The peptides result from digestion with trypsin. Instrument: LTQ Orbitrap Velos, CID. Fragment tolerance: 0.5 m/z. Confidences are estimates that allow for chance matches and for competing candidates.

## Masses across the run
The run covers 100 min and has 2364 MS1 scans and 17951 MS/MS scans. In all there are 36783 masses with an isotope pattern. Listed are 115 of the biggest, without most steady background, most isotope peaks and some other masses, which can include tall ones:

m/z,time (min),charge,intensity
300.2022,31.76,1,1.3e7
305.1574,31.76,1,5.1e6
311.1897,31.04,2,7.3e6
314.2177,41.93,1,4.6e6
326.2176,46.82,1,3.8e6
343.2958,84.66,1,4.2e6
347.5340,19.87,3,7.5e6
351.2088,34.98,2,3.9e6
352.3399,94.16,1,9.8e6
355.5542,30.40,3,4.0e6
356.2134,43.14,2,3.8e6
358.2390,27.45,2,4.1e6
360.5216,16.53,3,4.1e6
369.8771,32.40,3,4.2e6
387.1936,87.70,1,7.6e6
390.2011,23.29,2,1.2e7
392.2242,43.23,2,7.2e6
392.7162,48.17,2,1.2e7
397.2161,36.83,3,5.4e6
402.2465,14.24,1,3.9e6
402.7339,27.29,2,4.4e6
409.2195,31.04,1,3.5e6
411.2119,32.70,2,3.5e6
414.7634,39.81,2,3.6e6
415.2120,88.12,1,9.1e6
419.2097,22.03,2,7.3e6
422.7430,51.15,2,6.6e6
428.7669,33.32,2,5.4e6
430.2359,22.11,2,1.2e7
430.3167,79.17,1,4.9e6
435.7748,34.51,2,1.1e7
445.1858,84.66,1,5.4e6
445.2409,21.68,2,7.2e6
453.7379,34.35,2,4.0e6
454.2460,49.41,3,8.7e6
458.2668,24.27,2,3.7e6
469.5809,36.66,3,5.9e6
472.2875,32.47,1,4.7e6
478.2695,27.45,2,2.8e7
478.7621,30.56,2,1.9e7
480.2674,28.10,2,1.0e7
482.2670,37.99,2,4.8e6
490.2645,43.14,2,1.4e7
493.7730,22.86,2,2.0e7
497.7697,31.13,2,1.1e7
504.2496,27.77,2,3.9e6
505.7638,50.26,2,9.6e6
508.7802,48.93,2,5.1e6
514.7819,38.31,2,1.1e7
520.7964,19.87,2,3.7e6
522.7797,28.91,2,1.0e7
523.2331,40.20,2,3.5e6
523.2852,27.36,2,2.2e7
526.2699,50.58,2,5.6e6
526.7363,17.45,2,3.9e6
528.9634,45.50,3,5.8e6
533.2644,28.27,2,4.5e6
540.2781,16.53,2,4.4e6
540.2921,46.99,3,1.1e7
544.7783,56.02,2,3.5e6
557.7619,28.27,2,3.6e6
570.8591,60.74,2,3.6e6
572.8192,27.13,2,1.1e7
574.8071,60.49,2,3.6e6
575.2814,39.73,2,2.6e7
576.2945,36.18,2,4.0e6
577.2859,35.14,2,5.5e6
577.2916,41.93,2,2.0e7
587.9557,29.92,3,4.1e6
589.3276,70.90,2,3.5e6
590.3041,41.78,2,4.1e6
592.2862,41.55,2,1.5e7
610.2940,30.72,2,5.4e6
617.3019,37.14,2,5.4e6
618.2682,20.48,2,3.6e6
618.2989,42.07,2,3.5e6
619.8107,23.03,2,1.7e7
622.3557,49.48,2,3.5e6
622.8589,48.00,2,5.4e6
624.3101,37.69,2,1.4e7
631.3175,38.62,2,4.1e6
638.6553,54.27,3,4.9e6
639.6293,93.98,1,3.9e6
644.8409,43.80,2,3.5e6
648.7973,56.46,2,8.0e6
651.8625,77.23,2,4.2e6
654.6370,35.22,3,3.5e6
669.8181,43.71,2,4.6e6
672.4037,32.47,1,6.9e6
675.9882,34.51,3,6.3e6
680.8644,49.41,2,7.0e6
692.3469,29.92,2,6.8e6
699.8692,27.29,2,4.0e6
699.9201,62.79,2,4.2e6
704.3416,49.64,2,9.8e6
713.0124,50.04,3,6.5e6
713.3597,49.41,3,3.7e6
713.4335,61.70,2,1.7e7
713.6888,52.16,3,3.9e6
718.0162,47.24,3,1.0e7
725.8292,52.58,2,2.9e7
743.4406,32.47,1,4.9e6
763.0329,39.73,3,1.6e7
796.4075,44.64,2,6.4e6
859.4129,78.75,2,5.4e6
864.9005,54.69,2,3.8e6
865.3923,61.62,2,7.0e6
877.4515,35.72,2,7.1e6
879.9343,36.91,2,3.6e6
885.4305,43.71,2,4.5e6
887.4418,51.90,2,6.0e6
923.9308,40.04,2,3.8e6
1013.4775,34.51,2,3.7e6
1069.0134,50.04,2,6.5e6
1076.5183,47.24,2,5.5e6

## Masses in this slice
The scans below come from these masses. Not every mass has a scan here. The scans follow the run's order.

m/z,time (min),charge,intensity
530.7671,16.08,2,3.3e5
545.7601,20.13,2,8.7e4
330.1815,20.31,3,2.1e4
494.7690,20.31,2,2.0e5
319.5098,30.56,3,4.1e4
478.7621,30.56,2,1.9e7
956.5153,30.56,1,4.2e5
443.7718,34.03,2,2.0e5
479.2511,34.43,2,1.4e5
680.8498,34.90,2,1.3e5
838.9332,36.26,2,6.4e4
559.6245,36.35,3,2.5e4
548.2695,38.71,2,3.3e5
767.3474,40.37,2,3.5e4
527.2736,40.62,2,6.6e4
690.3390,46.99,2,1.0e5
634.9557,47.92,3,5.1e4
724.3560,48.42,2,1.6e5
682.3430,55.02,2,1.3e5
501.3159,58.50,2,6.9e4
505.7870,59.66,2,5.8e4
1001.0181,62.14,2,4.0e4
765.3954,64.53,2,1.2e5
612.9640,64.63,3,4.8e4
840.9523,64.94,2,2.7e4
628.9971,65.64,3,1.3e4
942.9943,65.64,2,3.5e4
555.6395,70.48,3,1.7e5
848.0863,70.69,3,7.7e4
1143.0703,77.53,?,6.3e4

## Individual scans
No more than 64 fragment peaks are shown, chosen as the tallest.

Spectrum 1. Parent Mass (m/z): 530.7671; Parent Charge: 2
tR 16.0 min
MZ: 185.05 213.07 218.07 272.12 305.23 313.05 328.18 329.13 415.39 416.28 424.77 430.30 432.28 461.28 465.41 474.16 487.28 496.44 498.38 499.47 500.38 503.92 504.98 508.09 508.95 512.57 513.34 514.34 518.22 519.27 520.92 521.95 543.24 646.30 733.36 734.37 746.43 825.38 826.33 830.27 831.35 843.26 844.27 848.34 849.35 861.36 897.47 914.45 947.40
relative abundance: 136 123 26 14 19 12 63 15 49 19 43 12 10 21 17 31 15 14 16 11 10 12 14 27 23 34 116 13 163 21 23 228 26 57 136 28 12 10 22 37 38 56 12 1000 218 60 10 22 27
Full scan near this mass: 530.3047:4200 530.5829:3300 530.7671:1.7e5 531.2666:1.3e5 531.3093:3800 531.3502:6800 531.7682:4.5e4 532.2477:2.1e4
Peak identities:
mz,ion
218.07,y2 +AK
461.28,y4 +NE
518.22,y5 +G
646.30,y6 +Q
733.36,y7 +S
848.34,y8 +D
424.77,y8^2
947.40,y9 +V
474.16,y9^2
213.07,b2 +LV
328.18,b3 +D
543.24,b5 +SQ
843.26,b8 +GNE
914.45,b9 +A
830.27,y8-H2O
831.35,y8-NH3
826.33,b8-NH3
185.05,a2
521.95,precursor-H2O^2
519.27,y5 isotope
734.37,y7 isotope
844.27,b8 isotope
849.35,y8 isotope
What it could be:
1. LVDSQGNEAK 99%

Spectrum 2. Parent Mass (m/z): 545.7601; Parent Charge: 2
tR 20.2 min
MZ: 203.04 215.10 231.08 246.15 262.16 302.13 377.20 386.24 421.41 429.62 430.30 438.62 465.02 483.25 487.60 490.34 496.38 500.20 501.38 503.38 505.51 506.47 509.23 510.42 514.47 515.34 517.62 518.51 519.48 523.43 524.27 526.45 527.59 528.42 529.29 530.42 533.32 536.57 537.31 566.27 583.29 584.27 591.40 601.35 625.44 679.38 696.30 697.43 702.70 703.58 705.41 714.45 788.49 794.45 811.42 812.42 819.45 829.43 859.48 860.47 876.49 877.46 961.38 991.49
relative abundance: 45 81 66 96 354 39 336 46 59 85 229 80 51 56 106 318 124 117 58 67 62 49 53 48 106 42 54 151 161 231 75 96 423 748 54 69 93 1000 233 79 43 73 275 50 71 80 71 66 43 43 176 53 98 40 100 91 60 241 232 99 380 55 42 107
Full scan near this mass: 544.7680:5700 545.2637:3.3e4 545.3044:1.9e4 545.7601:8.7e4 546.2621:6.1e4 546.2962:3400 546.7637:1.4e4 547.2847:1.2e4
Peak identities:
mz,ion
262.16,y2 +SR
377.20,y3 +D
490.34,y4 +I
591.40,y5 +T
705.41,y6 +N
819.45,y7 +N
876.49,y8 +G
991.49,y9 +D
496.38,y9^2
215.10,b2 +VD
386.24,b4 +GN
500.20,b5 +N
601.35,b6 +T
714.45,b7 +I
829.43,b8 +D
859.48,y8-NH3
483.25,b5-NH3
583.29,b6-H2O
584.27,b6-NH3
696.30,b7-H2O
811.42,b8-H2O
536.57,precursor-H2O^2
860.47,y8-NH3 isotope
877.46,y8 isotope
What it could be:
1. VDGNNTIDSR 99%

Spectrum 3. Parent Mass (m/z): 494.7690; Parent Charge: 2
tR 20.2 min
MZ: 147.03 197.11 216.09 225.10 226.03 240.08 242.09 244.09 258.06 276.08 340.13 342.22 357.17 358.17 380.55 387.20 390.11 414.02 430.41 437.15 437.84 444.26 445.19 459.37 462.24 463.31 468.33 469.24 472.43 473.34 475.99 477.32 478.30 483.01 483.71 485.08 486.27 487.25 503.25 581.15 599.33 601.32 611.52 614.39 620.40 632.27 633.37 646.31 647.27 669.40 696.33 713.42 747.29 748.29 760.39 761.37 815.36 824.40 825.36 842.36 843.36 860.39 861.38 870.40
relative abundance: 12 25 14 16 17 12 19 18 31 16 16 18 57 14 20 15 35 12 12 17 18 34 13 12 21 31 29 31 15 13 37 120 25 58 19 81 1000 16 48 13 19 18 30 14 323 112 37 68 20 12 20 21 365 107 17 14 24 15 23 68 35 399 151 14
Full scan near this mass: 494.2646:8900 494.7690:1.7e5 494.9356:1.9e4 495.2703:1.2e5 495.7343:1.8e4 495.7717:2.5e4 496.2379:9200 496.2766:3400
Peak identities:
mz,ion
390.11,y3 +NEK
503.25,y4 +L
632.27,y5 +E
747.29,y6 +D
860.39,y7 +L
357.17,b3 +KLD
713.42,b6 +ELN
258.06,y2-H2O
468.33,b4-H2O
469.24,b4-NH3
696.33,b6-NH3
825.36,b7-NH3
358.17,b3 isotope
633.37,y5 isotope
748.29,y6 isotope
861.38,y7 isotope
What it could be:
1. KLDELNEK 99%

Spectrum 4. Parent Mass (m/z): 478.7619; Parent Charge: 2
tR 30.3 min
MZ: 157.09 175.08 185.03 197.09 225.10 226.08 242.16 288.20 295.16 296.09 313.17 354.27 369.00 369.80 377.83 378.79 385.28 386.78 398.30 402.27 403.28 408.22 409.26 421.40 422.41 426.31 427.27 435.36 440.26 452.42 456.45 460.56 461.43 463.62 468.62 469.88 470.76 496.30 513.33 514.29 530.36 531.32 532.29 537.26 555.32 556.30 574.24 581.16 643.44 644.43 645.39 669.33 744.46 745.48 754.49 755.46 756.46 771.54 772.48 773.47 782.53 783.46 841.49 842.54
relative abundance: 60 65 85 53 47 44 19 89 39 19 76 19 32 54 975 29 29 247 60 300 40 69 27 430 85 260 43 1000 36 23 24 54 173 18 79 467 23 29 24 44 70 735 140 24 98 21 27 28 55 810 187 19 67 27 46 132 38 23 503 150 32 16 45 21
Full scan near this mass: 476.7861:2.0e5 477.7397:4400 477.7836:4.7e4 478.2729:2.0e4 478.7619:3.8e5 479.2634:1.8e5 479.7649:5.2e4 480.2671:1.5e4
Peak identities:
mz,ion
175.08,y1 +R
288.20,y2 +L
402.27,y3 +N
531.32,y4 +E
644.43,y5 +L
772.48,y6 +Q
386.78,y6^2
435.36,y7^2 +P
185.03,b2 +SP
313.17,b3 +Q
426.31,b4 +L
555.32,b5 +E
669.33,b6 +N
782.53,b7 +L
385.28,y3-NH3
513.33,y4-H2O
514.29,y4-NH3
755.46,y6-NH3
377.83,y6-H2O^2
295.16,b3-H2O
408.22,b4-H2O
537.26,b5-H2O
398.30,a4
469.88,precursor-H2O^2
403.28,y3 isotope
427.27,b4 isotope
532.29,y4 isotope
556.30,b5 isotope
645.39,y5 isotope
756.46,y6-NH3 isotope
773.47,y6 isotope
783.46,b7 isotope
What it could be:
1. SPQLENLR 99%

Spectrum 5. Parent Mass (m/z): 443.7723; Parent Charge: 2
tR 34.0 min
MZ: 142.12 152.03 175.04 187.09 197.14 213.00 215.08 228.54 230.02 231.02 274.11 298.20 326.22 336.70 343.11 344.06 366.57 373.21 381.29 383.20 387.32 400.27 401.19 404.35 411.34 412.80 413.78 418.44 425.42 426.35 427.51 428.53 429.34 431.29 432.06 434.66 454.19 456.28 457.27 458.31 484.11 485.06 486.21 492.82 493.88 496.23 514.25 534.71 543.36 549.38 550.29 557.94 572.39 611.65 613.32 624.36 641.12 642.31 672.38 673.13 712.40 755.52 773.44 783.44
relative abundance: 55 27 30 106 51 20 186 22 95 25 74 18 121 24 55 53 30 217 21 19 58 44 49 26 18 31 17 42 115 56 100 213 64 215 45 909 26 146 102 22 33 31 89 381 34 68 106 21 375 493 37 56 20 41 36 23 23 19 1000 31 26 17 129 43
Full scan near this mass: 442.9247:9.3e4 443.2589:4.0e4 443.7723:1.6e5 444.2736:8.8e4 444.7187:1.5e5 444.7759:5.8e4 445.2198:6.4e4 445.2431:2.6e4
Peak identities:
mz,ion
175.04,y1 +R
274.11,y2 +V
373.21,y3 +V
486.21,y4 +I
543.36,y5 +G
672.38,y6 +E
336.70,y6^2
773.44,y7 +T
215.08,b2 +LT
401.19,b4 +EG
514.25,b5 +I
613.32,b6 +V
712.40,b7 +V
197.14,b2-H2O
326.22,b3-H2O
383.20,b4-H2O
496.23,b5-H2O
187.09,a2
434.66,precursor-H2O^2
What it could be:
1. LTEGIVVR 99%

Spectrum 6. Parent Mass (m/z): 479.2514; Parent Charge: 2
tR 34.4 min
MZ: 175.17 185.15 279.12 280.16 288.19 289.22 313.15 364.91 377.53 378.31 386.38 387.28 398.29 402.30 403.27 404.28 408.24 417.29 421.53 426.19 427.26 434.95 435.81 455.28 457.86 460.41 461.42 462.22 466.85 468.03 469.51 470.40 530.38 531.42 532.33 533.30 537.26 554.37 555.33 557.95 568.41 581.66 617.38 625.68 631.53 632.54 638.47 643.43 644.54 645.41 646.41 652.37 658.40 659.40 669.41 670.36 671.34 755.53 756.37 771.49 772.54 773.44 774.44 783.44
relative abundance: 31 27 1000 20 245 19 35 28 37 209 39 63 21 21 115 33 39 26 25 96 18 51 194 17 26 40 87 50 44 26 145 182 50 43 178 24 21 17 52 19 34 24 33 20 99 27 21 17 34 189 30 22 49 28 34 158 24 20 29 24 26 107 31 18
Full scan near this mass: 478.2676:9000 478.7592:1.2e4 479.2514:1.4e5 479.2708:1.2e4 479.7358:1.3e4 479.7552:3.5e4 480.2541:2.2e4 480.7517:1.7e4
Relative to scan 4, the neutral mass is about 0.98 Da heavier. The peaks in common include that scan's b2, b3, b4, b5, y1, y2 and y7^2.
Peak identities:
mz,ion
175.17,y1 +R
288.19,y2 +L
403.27,y3 +N(deam)
532.33,y4 +E
645.41,y5 +L
773.44,y6 +Q
435.81,y7^2 +P
185.15,b2 +SP
313.15,b3 +Q
426.19,b4 +L
555.33,b5 +E
670.36,b6 +N(deam)
783.44,b7 +L
378.31,y6-H2O^2
408.24,b4-H2O
537.26,b5-H2O
652.37,b6-H2O
398.29,a4
470.40,precursor-H2O^2
404.28,y3 isotope
427.26,b4 isotope
533.30,y4 isotope
646.41,y5 isotope
671.34,b6 isotope
774.44,y6 isotope
What it could be:
1. SPQLEN(deam)LR 98%

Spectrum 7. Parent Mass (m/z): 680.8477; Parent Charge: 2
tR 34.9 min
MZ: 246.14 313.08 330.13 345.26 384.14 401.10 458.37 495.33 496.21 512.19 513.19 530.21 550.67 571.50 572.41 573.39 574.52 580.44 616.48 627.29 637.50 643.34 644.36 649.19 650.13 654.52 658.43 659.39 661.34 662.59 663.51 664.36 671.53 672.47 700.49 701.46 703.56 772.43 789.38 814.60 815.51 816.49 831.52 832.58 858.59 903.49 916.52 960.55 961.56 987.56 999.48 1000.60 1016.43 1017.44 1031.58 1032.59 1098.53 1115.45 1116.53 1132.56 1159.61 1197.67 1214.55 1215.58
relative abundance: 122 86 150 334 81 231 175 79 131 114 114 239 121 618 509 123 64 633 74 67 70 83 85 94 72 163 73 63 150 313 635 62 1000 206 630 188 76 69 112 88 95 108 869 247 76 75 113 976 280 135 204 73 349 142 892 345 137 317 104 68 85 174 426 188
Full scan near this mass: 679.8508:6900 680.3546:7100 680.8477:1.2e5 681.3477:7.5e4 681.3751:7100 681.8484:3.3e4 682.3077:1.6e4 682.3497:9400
Peak identities:
mz,ion
246.14,y2 +VK
345.26,y3 +V
458.37,y4 +I
572.41,y5 +N
700.49,y6 +Q
831.52,y7 +M
960.55,y8 +E
1031.58,y9 +A
1159.61,y10 +Q
580.44,y10^2
637.50,y11^2 +N
330.13,b3 +SNQ
401.10,b4 +A
530.21,b5 +E
661.34,b6 +M
789.38,b7 +Q
903.49,b8 +N
1016.43,b9 +I
1115.45,b10 +V
1214.55,b11 +V
313.08,b3-NH3
384.14,b4-NH3
512.19,b5-H2O
513.19,b5-NH3
643.34,b6-H2O
772.43,b7-NH3
999.48,b9-NH3
1098.53,b10-NH3
1197.67,b11-NH3
671.53,precursor-H2O^2
573.39,y5 isotope
701.46,y6 isotope
832.58,y7 isotope
961.56,y8 isotope
1000.60,b9-NH3 isotope
1017.44,b9 isotope
1032.59,y9 isotope
1116.53,b10 isotope
1215.58,b11 isotope
What it could be:
1. SNQAEMQNIVVK 99%

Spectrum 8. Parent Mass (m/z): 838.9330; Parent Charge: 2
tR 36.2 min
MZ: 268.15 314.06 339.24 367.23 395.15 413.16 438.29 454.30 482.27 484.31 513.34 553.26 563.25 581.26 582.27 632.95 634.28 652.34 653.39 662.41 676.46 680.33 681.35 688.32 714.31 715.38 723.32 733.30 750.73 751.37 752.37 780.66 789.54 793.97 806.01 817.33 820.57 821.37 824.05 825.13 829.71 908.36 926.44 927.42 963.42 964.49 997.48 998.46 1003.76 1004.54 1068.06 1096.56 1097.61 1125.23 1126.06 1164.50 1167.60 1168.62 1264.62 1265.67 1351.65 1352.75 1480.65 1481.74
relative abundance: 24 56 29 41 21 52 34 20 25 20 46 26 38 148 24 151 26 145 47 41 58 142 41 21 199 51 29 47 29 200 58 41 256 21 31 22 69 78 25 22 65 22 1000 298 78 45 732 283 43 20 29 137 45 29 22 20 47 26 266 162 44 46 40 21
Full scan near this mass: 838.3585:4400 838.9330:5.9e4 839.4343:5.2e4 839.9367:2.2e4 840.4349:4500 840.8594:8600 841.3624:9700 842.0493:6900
Peak identities:
mz,ion
513.34,y5
714.31,y8 +GGS
926.44,y10 +PD
997.48,y11 +A
1096.56,y12 +V
1167.60,y13 +A
1264.62,y14 +P
632.95,y14^2
1351.65,y15 +S
676.46,y15^2
1480.65,y16 +E
789.54,y17^2 +P
413.16,b4
581.26,b6 +PA
680.33,b7 +V
751.37,b8 +A
963.42,b10 +PD
1164.50,b13 +GGS
908.36,y10-H2O
395.15,b4-H2O
563.25,b6-H2O
662.41,b7-H2O
733.30,b8-H2O
482.27,a5
553.26,a6
652.34,a7
723.32,a8
681.35,b7 isotope
715.38,y8 isotope
752.37,b8 isotope
927.42,y10 isotope
964.49,b10 isotope
998.46,y11 isotope
1097.61,y12 isotope
1168.62,y13 isotope
1265.67,y14 isotope
1352.75,y15 isotope
1481.74,y16 isotope
What it could be:
1. VPESPAVAPDGGSPAAVR 99%

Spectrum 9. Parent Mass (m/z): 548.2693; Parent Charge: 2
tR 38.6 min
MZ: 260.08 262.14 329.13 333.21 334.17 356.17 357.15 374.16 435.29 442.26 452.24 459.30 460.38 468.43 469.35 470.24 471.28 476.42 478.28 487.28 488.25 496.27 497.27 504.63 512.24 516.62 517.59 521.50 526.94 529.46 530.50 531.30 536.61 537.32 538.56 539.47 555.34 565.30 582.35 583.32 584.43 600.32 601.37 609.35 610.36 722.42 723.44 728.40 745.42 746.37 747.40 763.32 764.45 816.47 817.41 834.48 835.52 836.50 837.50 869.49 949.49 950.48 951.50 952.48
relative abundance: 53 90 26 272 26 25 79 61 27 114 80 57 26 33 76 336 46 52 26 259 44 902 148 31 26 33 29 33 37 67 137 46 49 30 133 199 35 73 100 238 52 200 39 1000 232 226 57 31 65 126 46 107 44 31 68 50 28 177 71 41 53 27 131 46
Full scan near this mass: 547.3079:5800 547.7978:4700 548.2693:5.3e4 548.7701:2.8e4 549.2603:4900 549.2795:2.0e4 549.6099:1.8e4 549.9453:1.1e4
Peak identities:
mz,ion
262.14,y2 +DK
333.21,y3 +A
496.27,y4 +Y
609.35,y5 +L
722.42,y6 +L
836.50,y7 +N
951.50,y8 +D
260.08,b3 +SGD
374.16,b4 +N
487.28,b5 +L
600.32,b6 +L
763.32,b7 +Y
834.48,b8 +A
949.49,b9 +D
478.28,y4-H2O
356.17,b4-H2O
357.15,b4-NH3
470.24,b5-NH3
582.35,b6-H2O
583.32,b6-NH3
745.42,b7-H2O
746.37,b7-NH3
816.47,b8-H2O
817.41,b8-NH3
539.47,precursor-H2O^2
471.28,b5-NH3 isotope
488.25,b5 isotope
497.27,y4 isotope
584.43,b6-NH3 isotope
601.37,b6 isotope
610.36,y5 isotope
723.44,y6 isotope
747.40,b7-NH3 isotope
764.45,b7 isotope
835.52,b8 isotope
837.50,y7 isotope
950.48,b9 isotope
952.48,y8 isotope
What it could be:
1. SGDNLLYADK 99%

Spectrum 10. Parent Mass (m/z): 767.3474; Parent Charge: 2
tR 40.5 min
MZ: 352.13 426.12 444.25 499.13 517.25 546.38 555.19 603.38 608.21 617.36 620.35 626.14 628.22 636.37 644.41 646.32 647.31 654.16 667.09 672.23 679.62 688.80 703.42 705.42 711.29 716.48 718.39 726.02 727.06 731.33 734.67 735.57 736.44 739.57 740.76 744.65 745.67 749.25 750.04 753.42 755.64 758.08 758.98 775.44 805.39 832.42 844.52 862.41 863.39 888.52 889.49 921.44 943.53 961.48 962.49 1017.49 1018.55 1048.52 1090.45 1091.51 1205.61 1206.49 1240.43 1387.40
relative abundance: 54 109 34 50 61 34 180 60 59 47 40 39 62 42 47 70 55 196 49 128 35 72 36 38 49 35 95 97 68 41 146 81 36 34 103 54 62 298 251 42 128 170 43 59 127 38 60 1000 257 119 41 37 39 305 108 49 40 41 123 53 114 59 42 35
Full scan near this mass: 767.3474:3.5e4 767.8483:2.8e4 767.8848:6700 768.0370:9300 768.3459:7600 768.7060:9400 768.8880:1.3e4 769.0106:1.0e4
Peak identities:
mz,ion
603.38,y5
718.39,y6 +D
805.39,y7 +S
862.41,y8 +G
961.48,y9 +V
1090.45,y10 +E
1205.61,y11 +D
444.25,b5
672.23,b7 +EV
943.53,y9-H2O
426.12,b5-H2O
555.19,b6-H2O
711.29,b8-H2O
1240.43,b13-H2O
863.39,y8 isotope
962.49,y9 isotope
1091.51,y10 isotope
1206.49,y11 isotope
What it could be:
1. EAGADEVGSDDLVEK 99%

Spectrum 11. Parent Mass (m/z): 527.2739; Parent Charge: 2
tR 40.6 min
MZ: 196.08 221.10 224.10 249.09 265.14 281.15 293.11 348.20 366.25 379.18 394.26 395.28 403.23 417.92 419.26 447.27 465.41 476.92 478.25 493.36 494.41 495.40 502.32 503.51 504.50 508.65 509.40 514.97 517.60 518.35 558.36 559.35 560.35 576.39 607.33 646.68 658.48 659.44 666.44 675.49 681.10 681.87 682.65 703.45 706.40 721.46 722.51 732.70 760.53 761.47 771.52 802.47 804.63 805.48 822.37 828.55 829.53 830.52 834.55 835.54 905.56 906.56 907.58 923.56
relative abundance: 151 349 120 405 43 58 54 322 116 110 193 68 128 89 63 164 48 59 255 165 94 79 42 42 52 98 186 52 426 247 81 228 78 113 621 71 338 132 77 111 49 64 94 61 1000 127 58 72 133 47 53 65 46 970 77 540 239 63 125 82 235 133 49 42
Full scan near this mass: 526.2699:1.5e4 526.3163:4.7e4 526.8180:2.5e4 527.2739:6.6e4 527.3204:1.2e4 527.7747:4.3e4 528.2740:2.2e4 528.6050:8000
Peak identities:
mz,ion
379.18,y3 +M(ox)GR
478.25,y4 +V
607.33,y5 +E
706.40,y6 +V
805.48,y7 +V
403.23,y7^2
476.92,y8^2 +F
249.09,b2 +TF
348.20,b3 +V
447.27,b4 +V
576.39,b5 +E
675.49,b6 +V
822.37,b7 +M(ox)
558.36,b5-H2O
221.10,a2
419.26,a4
518.35,precursor-H2O^2
What it could be:
1. TFVVEVM(ox)GR 99%

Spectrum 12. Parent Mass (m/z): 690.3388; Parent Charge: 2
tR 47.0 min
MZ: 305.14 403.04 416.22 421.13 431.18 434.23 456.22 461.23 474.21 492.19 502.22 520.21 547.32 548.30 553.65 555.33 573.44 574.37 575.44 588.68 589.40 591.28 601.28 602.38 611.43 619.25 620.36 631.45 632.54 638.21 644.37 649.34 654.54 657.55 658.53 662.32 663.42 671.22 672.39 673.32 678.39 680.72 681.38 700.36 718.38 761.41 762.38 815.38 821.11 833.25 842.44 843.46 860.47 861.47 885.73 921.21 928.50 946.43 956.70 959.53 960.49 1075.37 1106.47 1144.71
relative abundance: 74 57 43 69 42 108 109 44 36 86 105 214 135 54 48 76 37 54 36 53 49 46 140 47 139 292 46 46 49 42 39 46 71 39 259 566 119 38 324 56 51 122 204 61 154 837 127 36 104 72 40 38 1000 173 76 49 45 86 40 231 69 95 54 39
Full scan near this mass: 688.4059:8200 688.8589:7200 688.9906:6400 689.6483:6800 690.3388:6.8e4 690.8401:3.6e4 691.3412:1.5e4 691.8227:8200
Peak identities:
mz,ion
305.14,y3 +TGK
434.23,y4 +E
547.32,y5 +L
662.32,y6 +D
761.41,y7 +V
860.47,y8 +V
959.53,y9 +V
611.43,y11^2 +DM(ox)
421.13,b4
520.21,b5 +V
619.25,b6 +V
718.38,b7 +V
833.25,b8 +D
946.43,b9 +L
1075.37,b10 +E
416.22,y4-H2O
644.37,y6-H2O
842.44,y8-H2O
403.04,b4-H2O
502.22,b5-H2O
601.28,b6-H2O
700.36,b7-H2O
815.38,b8-H2O
928.50,b9-H2O
492.19,a5
591.28,a6
681.38,precursor-H2O^2
548.30,y5 isotope
602.38,b6-H2O isotope
620.36,b6 isotope
663.42,y6 isotope
762.38,y7 isotope
861.47,y8 isotope
960.49,y9 isotope
What it could be:
1. ASDM(ox)VVVDLETGK 99%

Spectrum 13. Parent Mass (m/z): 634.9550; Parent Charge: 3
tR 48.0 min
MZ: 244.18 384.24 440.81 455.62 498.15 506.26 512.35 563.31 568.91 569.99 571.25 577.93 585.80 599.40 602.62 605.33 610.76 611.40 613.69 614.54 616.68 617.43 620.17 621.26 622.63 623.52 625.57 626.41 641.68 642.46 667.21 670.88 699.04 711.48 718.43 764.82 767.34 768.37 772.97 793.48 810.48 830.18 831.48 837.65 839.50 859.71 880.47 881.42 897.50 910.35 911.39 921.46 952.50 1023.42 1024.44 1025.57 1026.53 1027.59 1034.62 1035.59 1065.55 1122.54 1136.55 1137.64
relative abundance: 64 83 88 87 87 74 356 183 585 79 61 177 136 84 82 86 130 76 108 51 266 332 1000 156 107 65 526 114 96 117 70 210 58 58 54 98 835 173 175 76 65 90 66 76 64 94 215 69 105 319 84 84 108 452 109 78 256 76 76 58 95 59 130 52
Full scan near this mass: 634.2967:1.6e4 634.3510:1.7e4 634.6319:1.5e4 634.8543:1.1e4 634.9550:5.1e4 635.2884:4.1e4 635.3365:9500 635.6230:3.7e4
Peak identities:
mz,ion
244.18,y2 +PK
506.26,y4 +M(ox)D
563.31,y5 +G
620.17,y6 +G
767.34,y7 +F
384.24,y7^2
880.47,y8 +I
440.81,y8^2
1122.54,y10 +EI
667.21,b6
910.35,b9 +GGE
455.62,b9^2
1023.42,b10 +I
512.35,b10^2
1136.55,b11 +I
568.91,b11^2
642.46,b12^2 +F
670.88,b13^2 +G
772.97,b15^2 +GM(ox)
621.26,y6 isotope
768.37,y7 isotope
881.42,y8 isotope
911.39,b9 isotope
1024.44,b10 isotope
1137.64,b11 isotope
What it could be:
1. HVDEGEGGEIIFGGM(ox)DPK 99%

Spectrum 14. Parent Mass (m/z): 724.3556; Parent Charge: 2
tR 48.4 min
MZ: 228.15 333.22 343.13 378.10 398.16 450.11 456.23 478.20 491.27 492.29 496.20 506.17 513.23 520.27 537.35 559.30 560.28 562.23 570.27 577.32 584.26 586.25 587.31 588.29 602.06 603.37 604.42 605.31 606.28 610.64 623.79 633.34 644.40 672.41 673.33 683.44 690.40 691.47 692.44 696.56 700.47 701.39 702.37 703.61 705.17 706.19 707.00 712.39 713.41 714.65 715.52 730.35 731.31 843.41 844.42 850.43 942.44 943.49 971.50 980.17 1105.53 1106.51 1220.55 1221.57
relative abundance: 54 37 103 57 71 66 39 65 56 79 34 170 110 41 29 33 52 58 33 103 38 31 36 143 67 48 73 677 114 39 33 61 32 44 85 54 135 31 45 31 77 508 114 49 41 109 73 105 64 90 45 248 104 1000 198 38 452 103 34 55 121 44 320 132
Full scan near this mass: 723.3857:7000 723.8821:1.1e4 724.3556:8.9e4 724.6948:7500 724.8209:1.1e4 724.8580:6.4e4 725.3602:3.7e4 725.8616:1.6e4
Peak identities:
mz,ion
333.22,y3 +DAK
562.23,y5 +ND
633.34,y6 +A
730.35,y7 +P
843.41,y8 +I
942.44,y9 +V
1105.53,y10 +Y
1220.55,y11 +D
228.15,b2 +NI
343.13,b3 +D
506.17,b4 +Y
605.31,b5 +V
712.39,y7-H2O
587.31,b5-H2O
588.29,b5-NH3
700.47,b6-H2O
701.39,b6-NH3
478.20,a4
577.32,a5
690.40,a6
606.28,b5 isotope
702.37,b6-NH3 isotope
731.31,y7 isotope
844.42,y8 isotope
943.49,y9 isotope
1106.51,y10 isotope
1221.57,y11 isotope
What it could be:
1. NIDYVIPANDDAK 99%

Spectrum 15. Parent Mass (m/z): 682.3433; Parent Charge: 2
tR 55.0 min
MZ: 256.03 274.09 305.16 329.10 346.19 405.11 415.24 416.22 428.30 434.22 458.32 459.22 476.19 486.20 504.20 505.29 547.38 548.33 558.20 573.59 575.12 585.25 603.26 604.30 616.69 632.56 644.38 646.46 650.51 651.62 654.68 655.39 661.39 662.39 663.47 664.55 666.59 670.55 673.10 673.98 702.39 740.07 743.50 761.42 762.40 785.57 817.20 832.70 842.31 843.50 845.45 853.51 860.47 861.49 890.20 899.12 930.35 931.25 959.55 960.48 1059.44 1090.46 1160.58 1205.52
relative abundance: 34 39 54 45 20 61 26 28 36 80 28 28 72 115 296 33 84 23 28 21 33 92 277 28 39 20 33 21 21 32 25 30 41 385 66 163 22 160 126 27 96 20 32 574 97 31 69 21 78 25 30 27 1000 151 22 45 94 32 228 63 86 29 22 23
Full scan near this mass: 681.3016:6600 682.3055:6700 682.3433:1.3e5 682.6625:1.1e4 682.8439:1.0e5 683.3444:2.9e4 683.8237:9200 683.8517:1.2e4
Relative to scan 12, this peptide measures about 15.99 Da lighter. The peaks in common include that scan's y3, y4, y5, y6, y7, y8 and y9. Shifted by that mass: scan 12's b4 to 405.11, b5 to 504.20, b6 to 603.26, b7 to 702.39, b9 to 930.35.
Peak identities:
mz,ion
305.16,y3 +TGK
434.22,y4 +E
547.38,y5 +L
662.39,y6 +D
761.42,y7 +V
860.47,y8 +V
959.55,y9 +V
1205.52,y11 +DM
274.09,b3 +ASD
405.11,b4 +M
504.20,b5 +V
603.26,b6 +V
702.39,b7 +V
930.35,b9 +DL
1059.44,b10 +E
1160.58,b11 +T
416.22,y4-H2O
644.38,y6-H2O
256.03,b3-H2O
486.20,b5-H2O
585.25,b6-H2O
476.19,a5
673.10,precursor-H2O^2
505.29,b5 isotope
548.33,y5 isotope
604.30,b6 isotope
663.47,y6 isotope
762.40,y7 isotope
861.49,y8 isotope
931.25,b9 isotope
960.48,y9 isotope
What it could be:
1. ASDMVVVDLETGK 99%

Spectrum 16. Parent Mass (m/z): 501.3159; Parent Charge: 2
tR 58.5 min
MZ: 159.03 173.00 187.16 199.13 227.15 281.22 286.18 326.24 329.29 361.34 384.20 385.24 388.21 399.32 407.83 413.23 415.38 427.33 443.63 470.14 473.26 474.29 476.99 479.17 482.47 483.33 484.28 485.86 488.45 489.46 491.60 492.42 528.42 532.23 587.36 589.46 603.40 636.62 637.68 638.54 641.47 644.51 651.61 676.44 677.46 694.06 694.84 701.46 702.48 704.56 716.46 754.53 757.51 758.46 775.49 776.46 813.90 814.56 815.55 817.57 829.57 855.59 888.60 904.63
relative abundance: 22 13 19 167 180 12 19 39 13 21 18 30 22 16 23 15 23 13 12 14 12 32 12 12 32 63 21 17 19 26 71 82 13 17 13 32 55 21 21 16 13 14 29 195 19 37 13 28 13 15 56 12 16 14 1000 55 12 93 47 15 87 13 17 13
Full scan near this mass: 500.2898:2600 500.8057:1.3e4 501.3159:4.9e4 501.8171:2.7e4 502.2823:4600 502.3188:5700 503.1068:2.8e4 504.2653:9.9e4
Peak identities:
mz,ion
361.34,y3 +LTK
474.29,y4 +I
589.46,y5 +D
676.44,y6 +S
775.49,y7 +V
388.21,y7^2
227.15,b2 +LI
326.24,b3 +V
199.13,a2
385.24,a4
492.42,precursor-H2O^2
677.46,y6 isotope
776.46,y7 isotope
What it could be:
1. LIVSDILTK 99%

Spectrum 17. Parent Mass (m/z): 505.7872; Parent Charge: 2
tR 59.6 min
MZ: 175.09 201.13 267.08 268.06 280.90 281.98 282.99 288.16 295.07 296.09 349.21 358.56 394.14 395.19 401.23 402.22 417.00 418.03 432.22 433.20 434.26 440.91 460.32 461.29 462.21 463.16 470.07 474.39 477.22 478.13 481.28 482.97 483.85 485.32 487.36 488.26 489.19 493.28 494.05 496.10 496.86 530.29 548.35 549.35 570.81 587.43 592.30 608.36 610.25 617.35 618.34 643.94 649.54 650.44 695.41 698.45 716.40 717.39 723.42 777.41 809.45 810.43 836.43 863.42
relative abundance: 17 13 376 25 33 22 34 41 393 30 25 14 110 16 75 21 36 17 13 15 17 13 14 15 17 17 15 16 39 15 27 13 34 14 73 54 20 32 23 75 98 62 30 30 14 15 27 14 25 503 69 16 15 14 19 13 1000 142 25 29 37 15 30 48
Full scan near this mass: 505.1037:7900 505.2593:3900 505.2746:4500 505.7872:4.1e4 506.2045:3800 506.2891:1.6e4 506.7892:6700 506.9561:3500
Peak identities:
mz,ion
288.16,y2 +IR
401.23,y3 +I
530.29,y4 +E
617.35,y5 +S
716.40,y6 +V
863.42,y7 +F
295.07,b2 +FF
394.14,b3 +V
481.28,b4 +S
610.25,b5 +E
723.42,b6 +I
836.43,b7 +I
592.30,b5-H2O
267.08,a2
496.86,precursor-H2O^2
395.19,b3 isotope
402.22,y3 isotope
618.34,y5 isotope
717.39,y6 isotope
What it could be:
1. FFVSEIIR 99%

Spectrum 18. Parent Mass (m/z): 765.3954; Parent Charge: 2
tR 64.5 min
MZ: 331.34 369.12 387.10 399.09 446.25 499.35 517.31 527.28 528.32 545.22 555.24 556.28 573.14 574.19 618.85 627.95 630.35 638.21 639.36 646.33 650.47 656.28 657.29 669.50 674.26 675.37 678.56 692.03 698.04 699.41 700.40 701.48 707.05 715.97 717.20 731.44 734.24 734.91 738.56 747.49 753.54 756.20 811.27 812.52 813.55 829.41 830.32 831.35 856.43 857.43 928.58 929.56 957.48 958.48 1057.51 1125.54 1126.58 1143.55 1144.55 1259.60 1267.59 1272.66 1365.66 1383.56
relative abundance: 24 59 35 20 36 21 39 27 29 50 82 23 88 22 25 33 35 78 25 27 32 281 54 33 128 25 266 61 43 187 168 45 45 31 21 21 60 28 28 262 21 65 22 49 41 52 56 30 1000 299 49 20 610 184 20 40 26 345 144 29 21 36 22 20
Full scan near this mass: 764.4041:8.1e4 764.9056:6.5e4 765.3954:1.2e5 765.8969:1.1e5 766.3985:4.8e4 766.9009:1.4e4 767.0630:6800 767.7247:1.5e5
Peak identities:
mz,ion
331.34,y3 +ALK
446.25,y4 +D
517.31,y5 +A
630.35,y6 +L
856.43,y8 +PE
957.48,y9 +T
1143.55,y10 +W
1272.66,y11 +E
387.10,b4
573.14,b5 +W
674.26,b6 +T
1383.56,b13
1125.54,y10-H2O
678.56,y12-H2O^2
369.12,b4-H2O
555.24,b5-H2O
656.28,b6-H2O
1365.66,b13-H2O
545.22,a5
646.33,a6
556.28,b5-H2O isotope
574.19,b5 isotope
675.37,b6 isotope
857.43,y8 isotope
958.48,y9 isotope
1144.55,y10 isotope
What it could be:
1. VGTEWTPELADALK 99%

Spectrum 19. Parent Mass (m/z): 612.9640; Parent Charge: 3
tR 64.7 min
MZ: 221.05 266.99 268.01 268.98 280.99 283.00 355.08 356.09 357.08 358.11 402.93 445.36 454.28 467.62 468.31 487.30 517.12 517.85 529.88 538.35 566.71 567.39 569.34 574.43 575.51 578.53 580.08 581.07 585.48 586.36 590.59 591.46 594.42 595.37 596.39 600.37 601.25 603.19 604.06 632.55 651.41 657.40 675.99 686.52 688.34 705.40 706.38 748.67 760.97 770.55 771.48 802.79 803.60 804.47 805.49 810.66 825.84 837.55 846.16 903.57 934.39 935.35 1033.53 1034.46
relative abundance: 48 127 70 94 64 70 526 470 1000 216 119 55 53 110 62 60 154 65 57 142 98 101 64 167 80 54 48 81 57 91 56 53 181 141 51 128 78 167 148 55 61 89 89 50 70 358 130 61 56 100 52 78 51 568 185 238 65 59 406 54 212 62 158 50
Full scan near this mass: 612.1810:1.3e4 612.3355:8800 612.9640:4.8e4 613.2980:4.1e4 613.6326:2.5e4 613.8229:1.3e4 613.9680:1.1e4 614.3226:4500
Peak identities: nothing assigned
What it could be: no peptide assigned

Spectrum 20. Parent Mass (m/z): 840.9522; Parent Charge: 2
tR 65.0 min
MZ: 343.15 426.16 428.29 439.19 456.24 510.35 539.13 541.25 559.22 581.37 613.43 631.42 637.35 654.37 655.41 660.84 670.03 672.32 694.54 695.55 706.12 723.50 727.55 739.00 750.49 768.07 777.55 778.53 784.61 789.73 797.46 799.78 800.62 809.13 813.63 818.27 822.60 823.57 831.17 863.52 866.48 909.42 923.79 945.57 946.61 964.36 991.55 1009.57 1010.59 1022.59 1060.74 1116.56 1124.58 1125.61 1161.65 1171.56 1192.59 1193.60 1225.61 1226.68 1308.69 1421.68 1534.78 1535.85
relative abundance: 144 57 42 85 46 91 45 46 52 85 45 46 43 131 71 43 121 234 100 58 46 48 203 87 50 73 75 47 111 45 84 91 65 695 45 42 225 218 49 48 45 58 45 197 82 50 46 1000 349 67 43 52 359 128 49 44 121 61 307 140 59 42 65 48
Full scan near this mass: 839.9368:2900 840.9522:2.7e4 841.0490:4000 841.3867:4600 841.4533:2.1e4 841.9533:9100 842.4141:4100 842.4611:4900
Peak identities:
mz,ion
510.35,y4
581.37,y5 +A
694.54,y6 +L
1009.57,y9 +PAM(ox)
1124.58,y10 +D
1225.61,y11 +T
613.43,y11^2
670.03,y12^2 +L
727.55,y13^2 +D
784.61,y14^2 +N
343.15,b3 +IND
456.24,b4 +L
672.32,b6 +TD
1171.56,b11
1308.69,b12 +H
1421.68,b13 +L
1534.78,b14 +L
991.55,y9-H2O
439.19,b4-NH3
539.13,b5-H2O
654.37,b6-H2O
428.29,a4
695.55,y6 isotope
1010.59,y9 isotope
1125.61,y10 isotope
1226.68,y11 isotope
1535.85,b14 isotope
What it could be:
1. INDLTDPAM(ox)LAHLLK 99%

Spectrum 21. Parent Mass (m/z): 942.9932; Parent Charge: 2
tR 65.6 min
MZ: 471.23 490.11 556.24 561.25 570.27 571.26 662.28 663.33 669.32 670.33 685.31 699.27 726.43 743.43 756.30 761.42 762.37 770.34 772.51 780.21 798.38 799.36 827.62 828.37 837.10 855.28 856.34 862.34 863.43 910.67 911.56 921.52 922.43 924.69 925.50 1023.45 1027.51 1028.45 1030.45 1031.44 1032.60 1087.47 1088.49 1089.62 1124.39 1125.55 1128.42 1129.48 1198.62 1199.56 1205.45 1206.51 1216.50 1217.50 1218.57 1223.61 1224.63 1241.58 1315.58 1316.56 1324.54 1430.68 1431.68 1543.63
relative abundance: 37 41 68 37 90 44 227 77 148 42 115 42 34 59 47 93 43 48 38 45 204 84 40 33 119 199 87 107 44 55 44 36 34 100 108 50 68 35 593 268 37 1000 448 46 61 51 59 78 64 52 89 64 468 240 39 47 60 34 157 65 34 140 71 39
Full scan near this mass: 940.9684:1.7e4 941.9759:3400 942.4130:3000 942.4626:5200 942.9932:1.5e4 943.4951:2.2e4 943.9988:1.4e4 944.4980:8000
Peak identities:
mz,ion
490.11,y4
561.25,y5 +A
662.28,y6 +T
761.42,y7 +V
862.34,y8 +T
1030.45,y10 +PA
1087.47,y11 +G
1216.50,y12 +E
1315.58,y13 +V
1430.68,y14 +D
1543.63,y15 +L
772.51,y15^2
837.10,y16^2 +E
570.27,b5
669.32,b6 +V
798.38,b7 +E
855.28,b8 +G
1023.45,b10 +PA
1124.39,b11 +T
1223.61,b12 +V
1324.54,b13 +T
1198.62,y12-H2O
1205.45,b12-H2O
770.34,a7
571.26,b5 isotope
663.33,y6 isotope
670.33,b6 isotope
762.37,y7 isotope
799.36,b7 isotope
856.34,b8 isotope
863.43,y8 isotope
1031.44,y10 isotope
1088.49,y11 isotope
1125.55,b11 isotope
1206.51,b12-H2O isotope
1217.50,y12 isotope
1316.56,y13 isotope
1431.68,y14 isotope
What it could be:
1. VIELDVEGPATVTADDLK 99%

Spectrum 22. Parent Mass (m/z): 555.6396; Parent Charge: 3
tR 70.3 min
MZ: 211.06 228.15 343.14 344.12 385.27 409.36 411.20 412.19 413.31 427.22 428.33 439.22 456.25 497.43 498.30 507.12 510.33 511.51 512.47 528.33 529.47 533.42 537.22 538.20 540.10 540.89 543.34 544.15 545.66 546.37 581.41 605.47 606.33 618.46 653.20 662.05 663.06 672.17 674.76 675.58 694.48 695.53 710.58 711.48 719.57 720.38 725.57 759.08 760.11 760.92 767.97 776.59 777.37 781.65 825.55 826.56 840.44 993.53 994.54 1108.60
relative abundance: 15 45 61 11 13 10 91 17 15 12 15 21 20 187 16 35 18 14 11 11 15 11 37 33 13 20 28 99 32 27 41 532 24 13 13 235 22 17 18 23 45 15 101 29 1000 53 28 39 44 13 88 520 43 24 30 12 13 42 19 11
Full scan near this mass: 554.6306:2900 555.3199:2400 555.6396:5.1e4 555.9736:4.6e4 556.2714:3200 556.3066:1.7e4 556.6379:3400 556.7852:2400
Relative to scan 20, the neutral mass is about 15.99 Da lighter. Recurring here: that scan's b3, y5 and y6. Shifted by that mass, divided by the ion's charge: scan 20's y9 to 993.53, y10 to 1108.60, y11^2 to 605.47, y12^2 to 662.05, y13^2 to 719.57.
Peak identities:
mz,ion
581.41,y5
694.48,y6 +L
825.55,y7 +M
993.53,y9 +PA
497.43,y9^2
1108.60,y10 +D
605.47,y11^2 +T
662.05,y12^2 +L
719.57,y13^2 +D
776.59,y14^2 +N
228.15,b2 +IN
343.14,b3 +D
840.44,b8
760.11,b14^2
710.58,y13-H2O^2
439.22,b4-NH3
695.53,y6 isotope
826.56,y7 isotope
994.54,y9 isotope
What it could be:
1. INDLTDPAMLAHLLK 99%

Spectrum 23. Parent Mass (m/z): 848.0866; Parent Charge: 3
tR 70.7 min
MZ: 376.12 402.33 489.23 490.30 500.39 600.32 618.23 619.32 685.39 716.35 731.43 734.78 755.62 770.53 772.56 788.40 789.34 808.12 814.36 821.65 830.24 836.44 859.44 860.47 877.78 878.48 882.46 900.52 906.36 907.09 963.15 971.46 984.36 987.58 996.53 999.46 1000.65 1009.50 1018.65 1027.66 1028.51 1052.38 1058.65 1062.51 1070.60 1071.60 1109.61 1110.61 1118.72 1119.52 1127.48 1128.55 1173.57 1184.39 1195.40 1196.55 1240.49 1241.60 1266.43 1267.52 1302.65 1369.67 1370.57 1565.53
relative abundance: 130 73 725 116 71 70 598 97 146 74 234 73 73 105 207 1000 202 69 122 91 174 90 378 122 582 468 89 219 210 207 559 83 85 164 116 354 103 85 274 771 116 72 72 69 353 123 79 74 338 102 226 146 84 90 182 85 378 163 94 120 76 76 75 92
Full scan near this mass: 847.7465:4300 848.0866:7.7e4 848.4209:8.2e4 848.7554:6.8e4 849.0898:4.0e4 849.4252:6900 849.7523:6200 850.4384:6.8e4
Peak identities:
mz,ion
402.33,y3 +INR
618.23,y5 +ES
731.43,y6 +I
788.40,y7 +G
859.44,y8 +A
987.58,y9 +Q
1058.65,y10 +A
1173.57,y11 +D
1302.65,y12 +E
772.56,y15^2 +AGL
376.12,b3 +LM(ox)D
900.52,b8
999.46,b9 +V
500.39,b9^2
1070.60,b10 +A
1127.48,b11 +G
1240.49,b12 +L
1369.67,b13 +E
685.39,b13^2
877.78,b17^2
906.36,b18^2 +G
963.15,b19^2 +I
600.32,y5-H2O
882.46,b8-H2O
1052.38,b10-H2O
1109.61,b11-H2O
1118.72,b22-H2O^2
971.46,a9
489.23,y4 or b4
1018.65,b20-H2O^2 or y20-H2O^2
1027.66,y20^2 or b20^2
619.32,y5 isotope
789.34,y7 isotope
860.47,y8 isotope
1000.65,b9 isotope
1071.60,b10 isotope
1128.55,b11 isotope
1241.60,b12 isotope
1370.57,b13 isotope
What it could be:
1. LM(ox)DLPADQVAGLEDAQAGIESINR 99%

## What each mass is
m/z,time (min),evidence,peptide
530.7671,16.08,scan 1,LVDSQGNEAK
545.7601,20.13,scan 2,VDGNNTIDSR
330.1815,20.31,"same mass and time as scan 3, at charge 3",KLDELNEK
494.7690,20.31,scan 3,KLDELNEK
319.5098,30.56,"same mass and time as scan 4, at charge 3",SPQLENLR
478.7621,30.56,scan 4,SPQLENLR
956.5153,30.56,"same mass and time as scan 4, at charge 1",SPQLENLR
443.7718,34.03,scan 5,LTEGIVVR
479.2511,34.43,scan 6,SPQLEN(deam)LR
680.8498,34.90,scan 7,SNQAEMQNIVVK
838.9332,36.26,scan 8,VPESPAVAPDGGSPAAVR
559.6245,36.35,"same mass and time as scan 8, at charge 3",VPESPAVAPDGGSPAAVR
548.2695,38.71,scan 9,SGDNLLYADK
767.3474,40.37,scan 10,EAGADEVGSDDLVEK
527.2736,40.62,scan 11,TFVVEVM(ox)GR
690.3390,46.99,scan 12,ASDM(ox)VVVDLETGK
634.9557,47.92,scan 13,HVDEGEGGEIIFGGM(ox)DPK
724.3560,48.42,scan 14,NIDYVIPANDDAK
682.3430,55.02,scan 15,ASDMVVVDLETGK
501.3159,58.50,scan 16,LIVSDILTK
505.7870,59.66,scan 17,FFVSEIIR
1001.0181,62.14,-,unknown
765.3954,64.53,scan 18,VGTEWTPELADALK
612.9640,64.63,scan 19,unknown
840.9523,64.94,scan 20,INDLTDPAM(ox)LAHLLK
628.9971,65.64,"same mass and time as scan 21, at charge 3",VIELDVEGPATVTADDLK
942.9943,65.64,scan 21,VIELDVEGPATVTADDLK
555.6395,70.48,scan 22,INDLTDPAMLAHLLK
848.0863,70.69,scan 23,LM(ox)DLPADQVAGLEDAQAGIESINR
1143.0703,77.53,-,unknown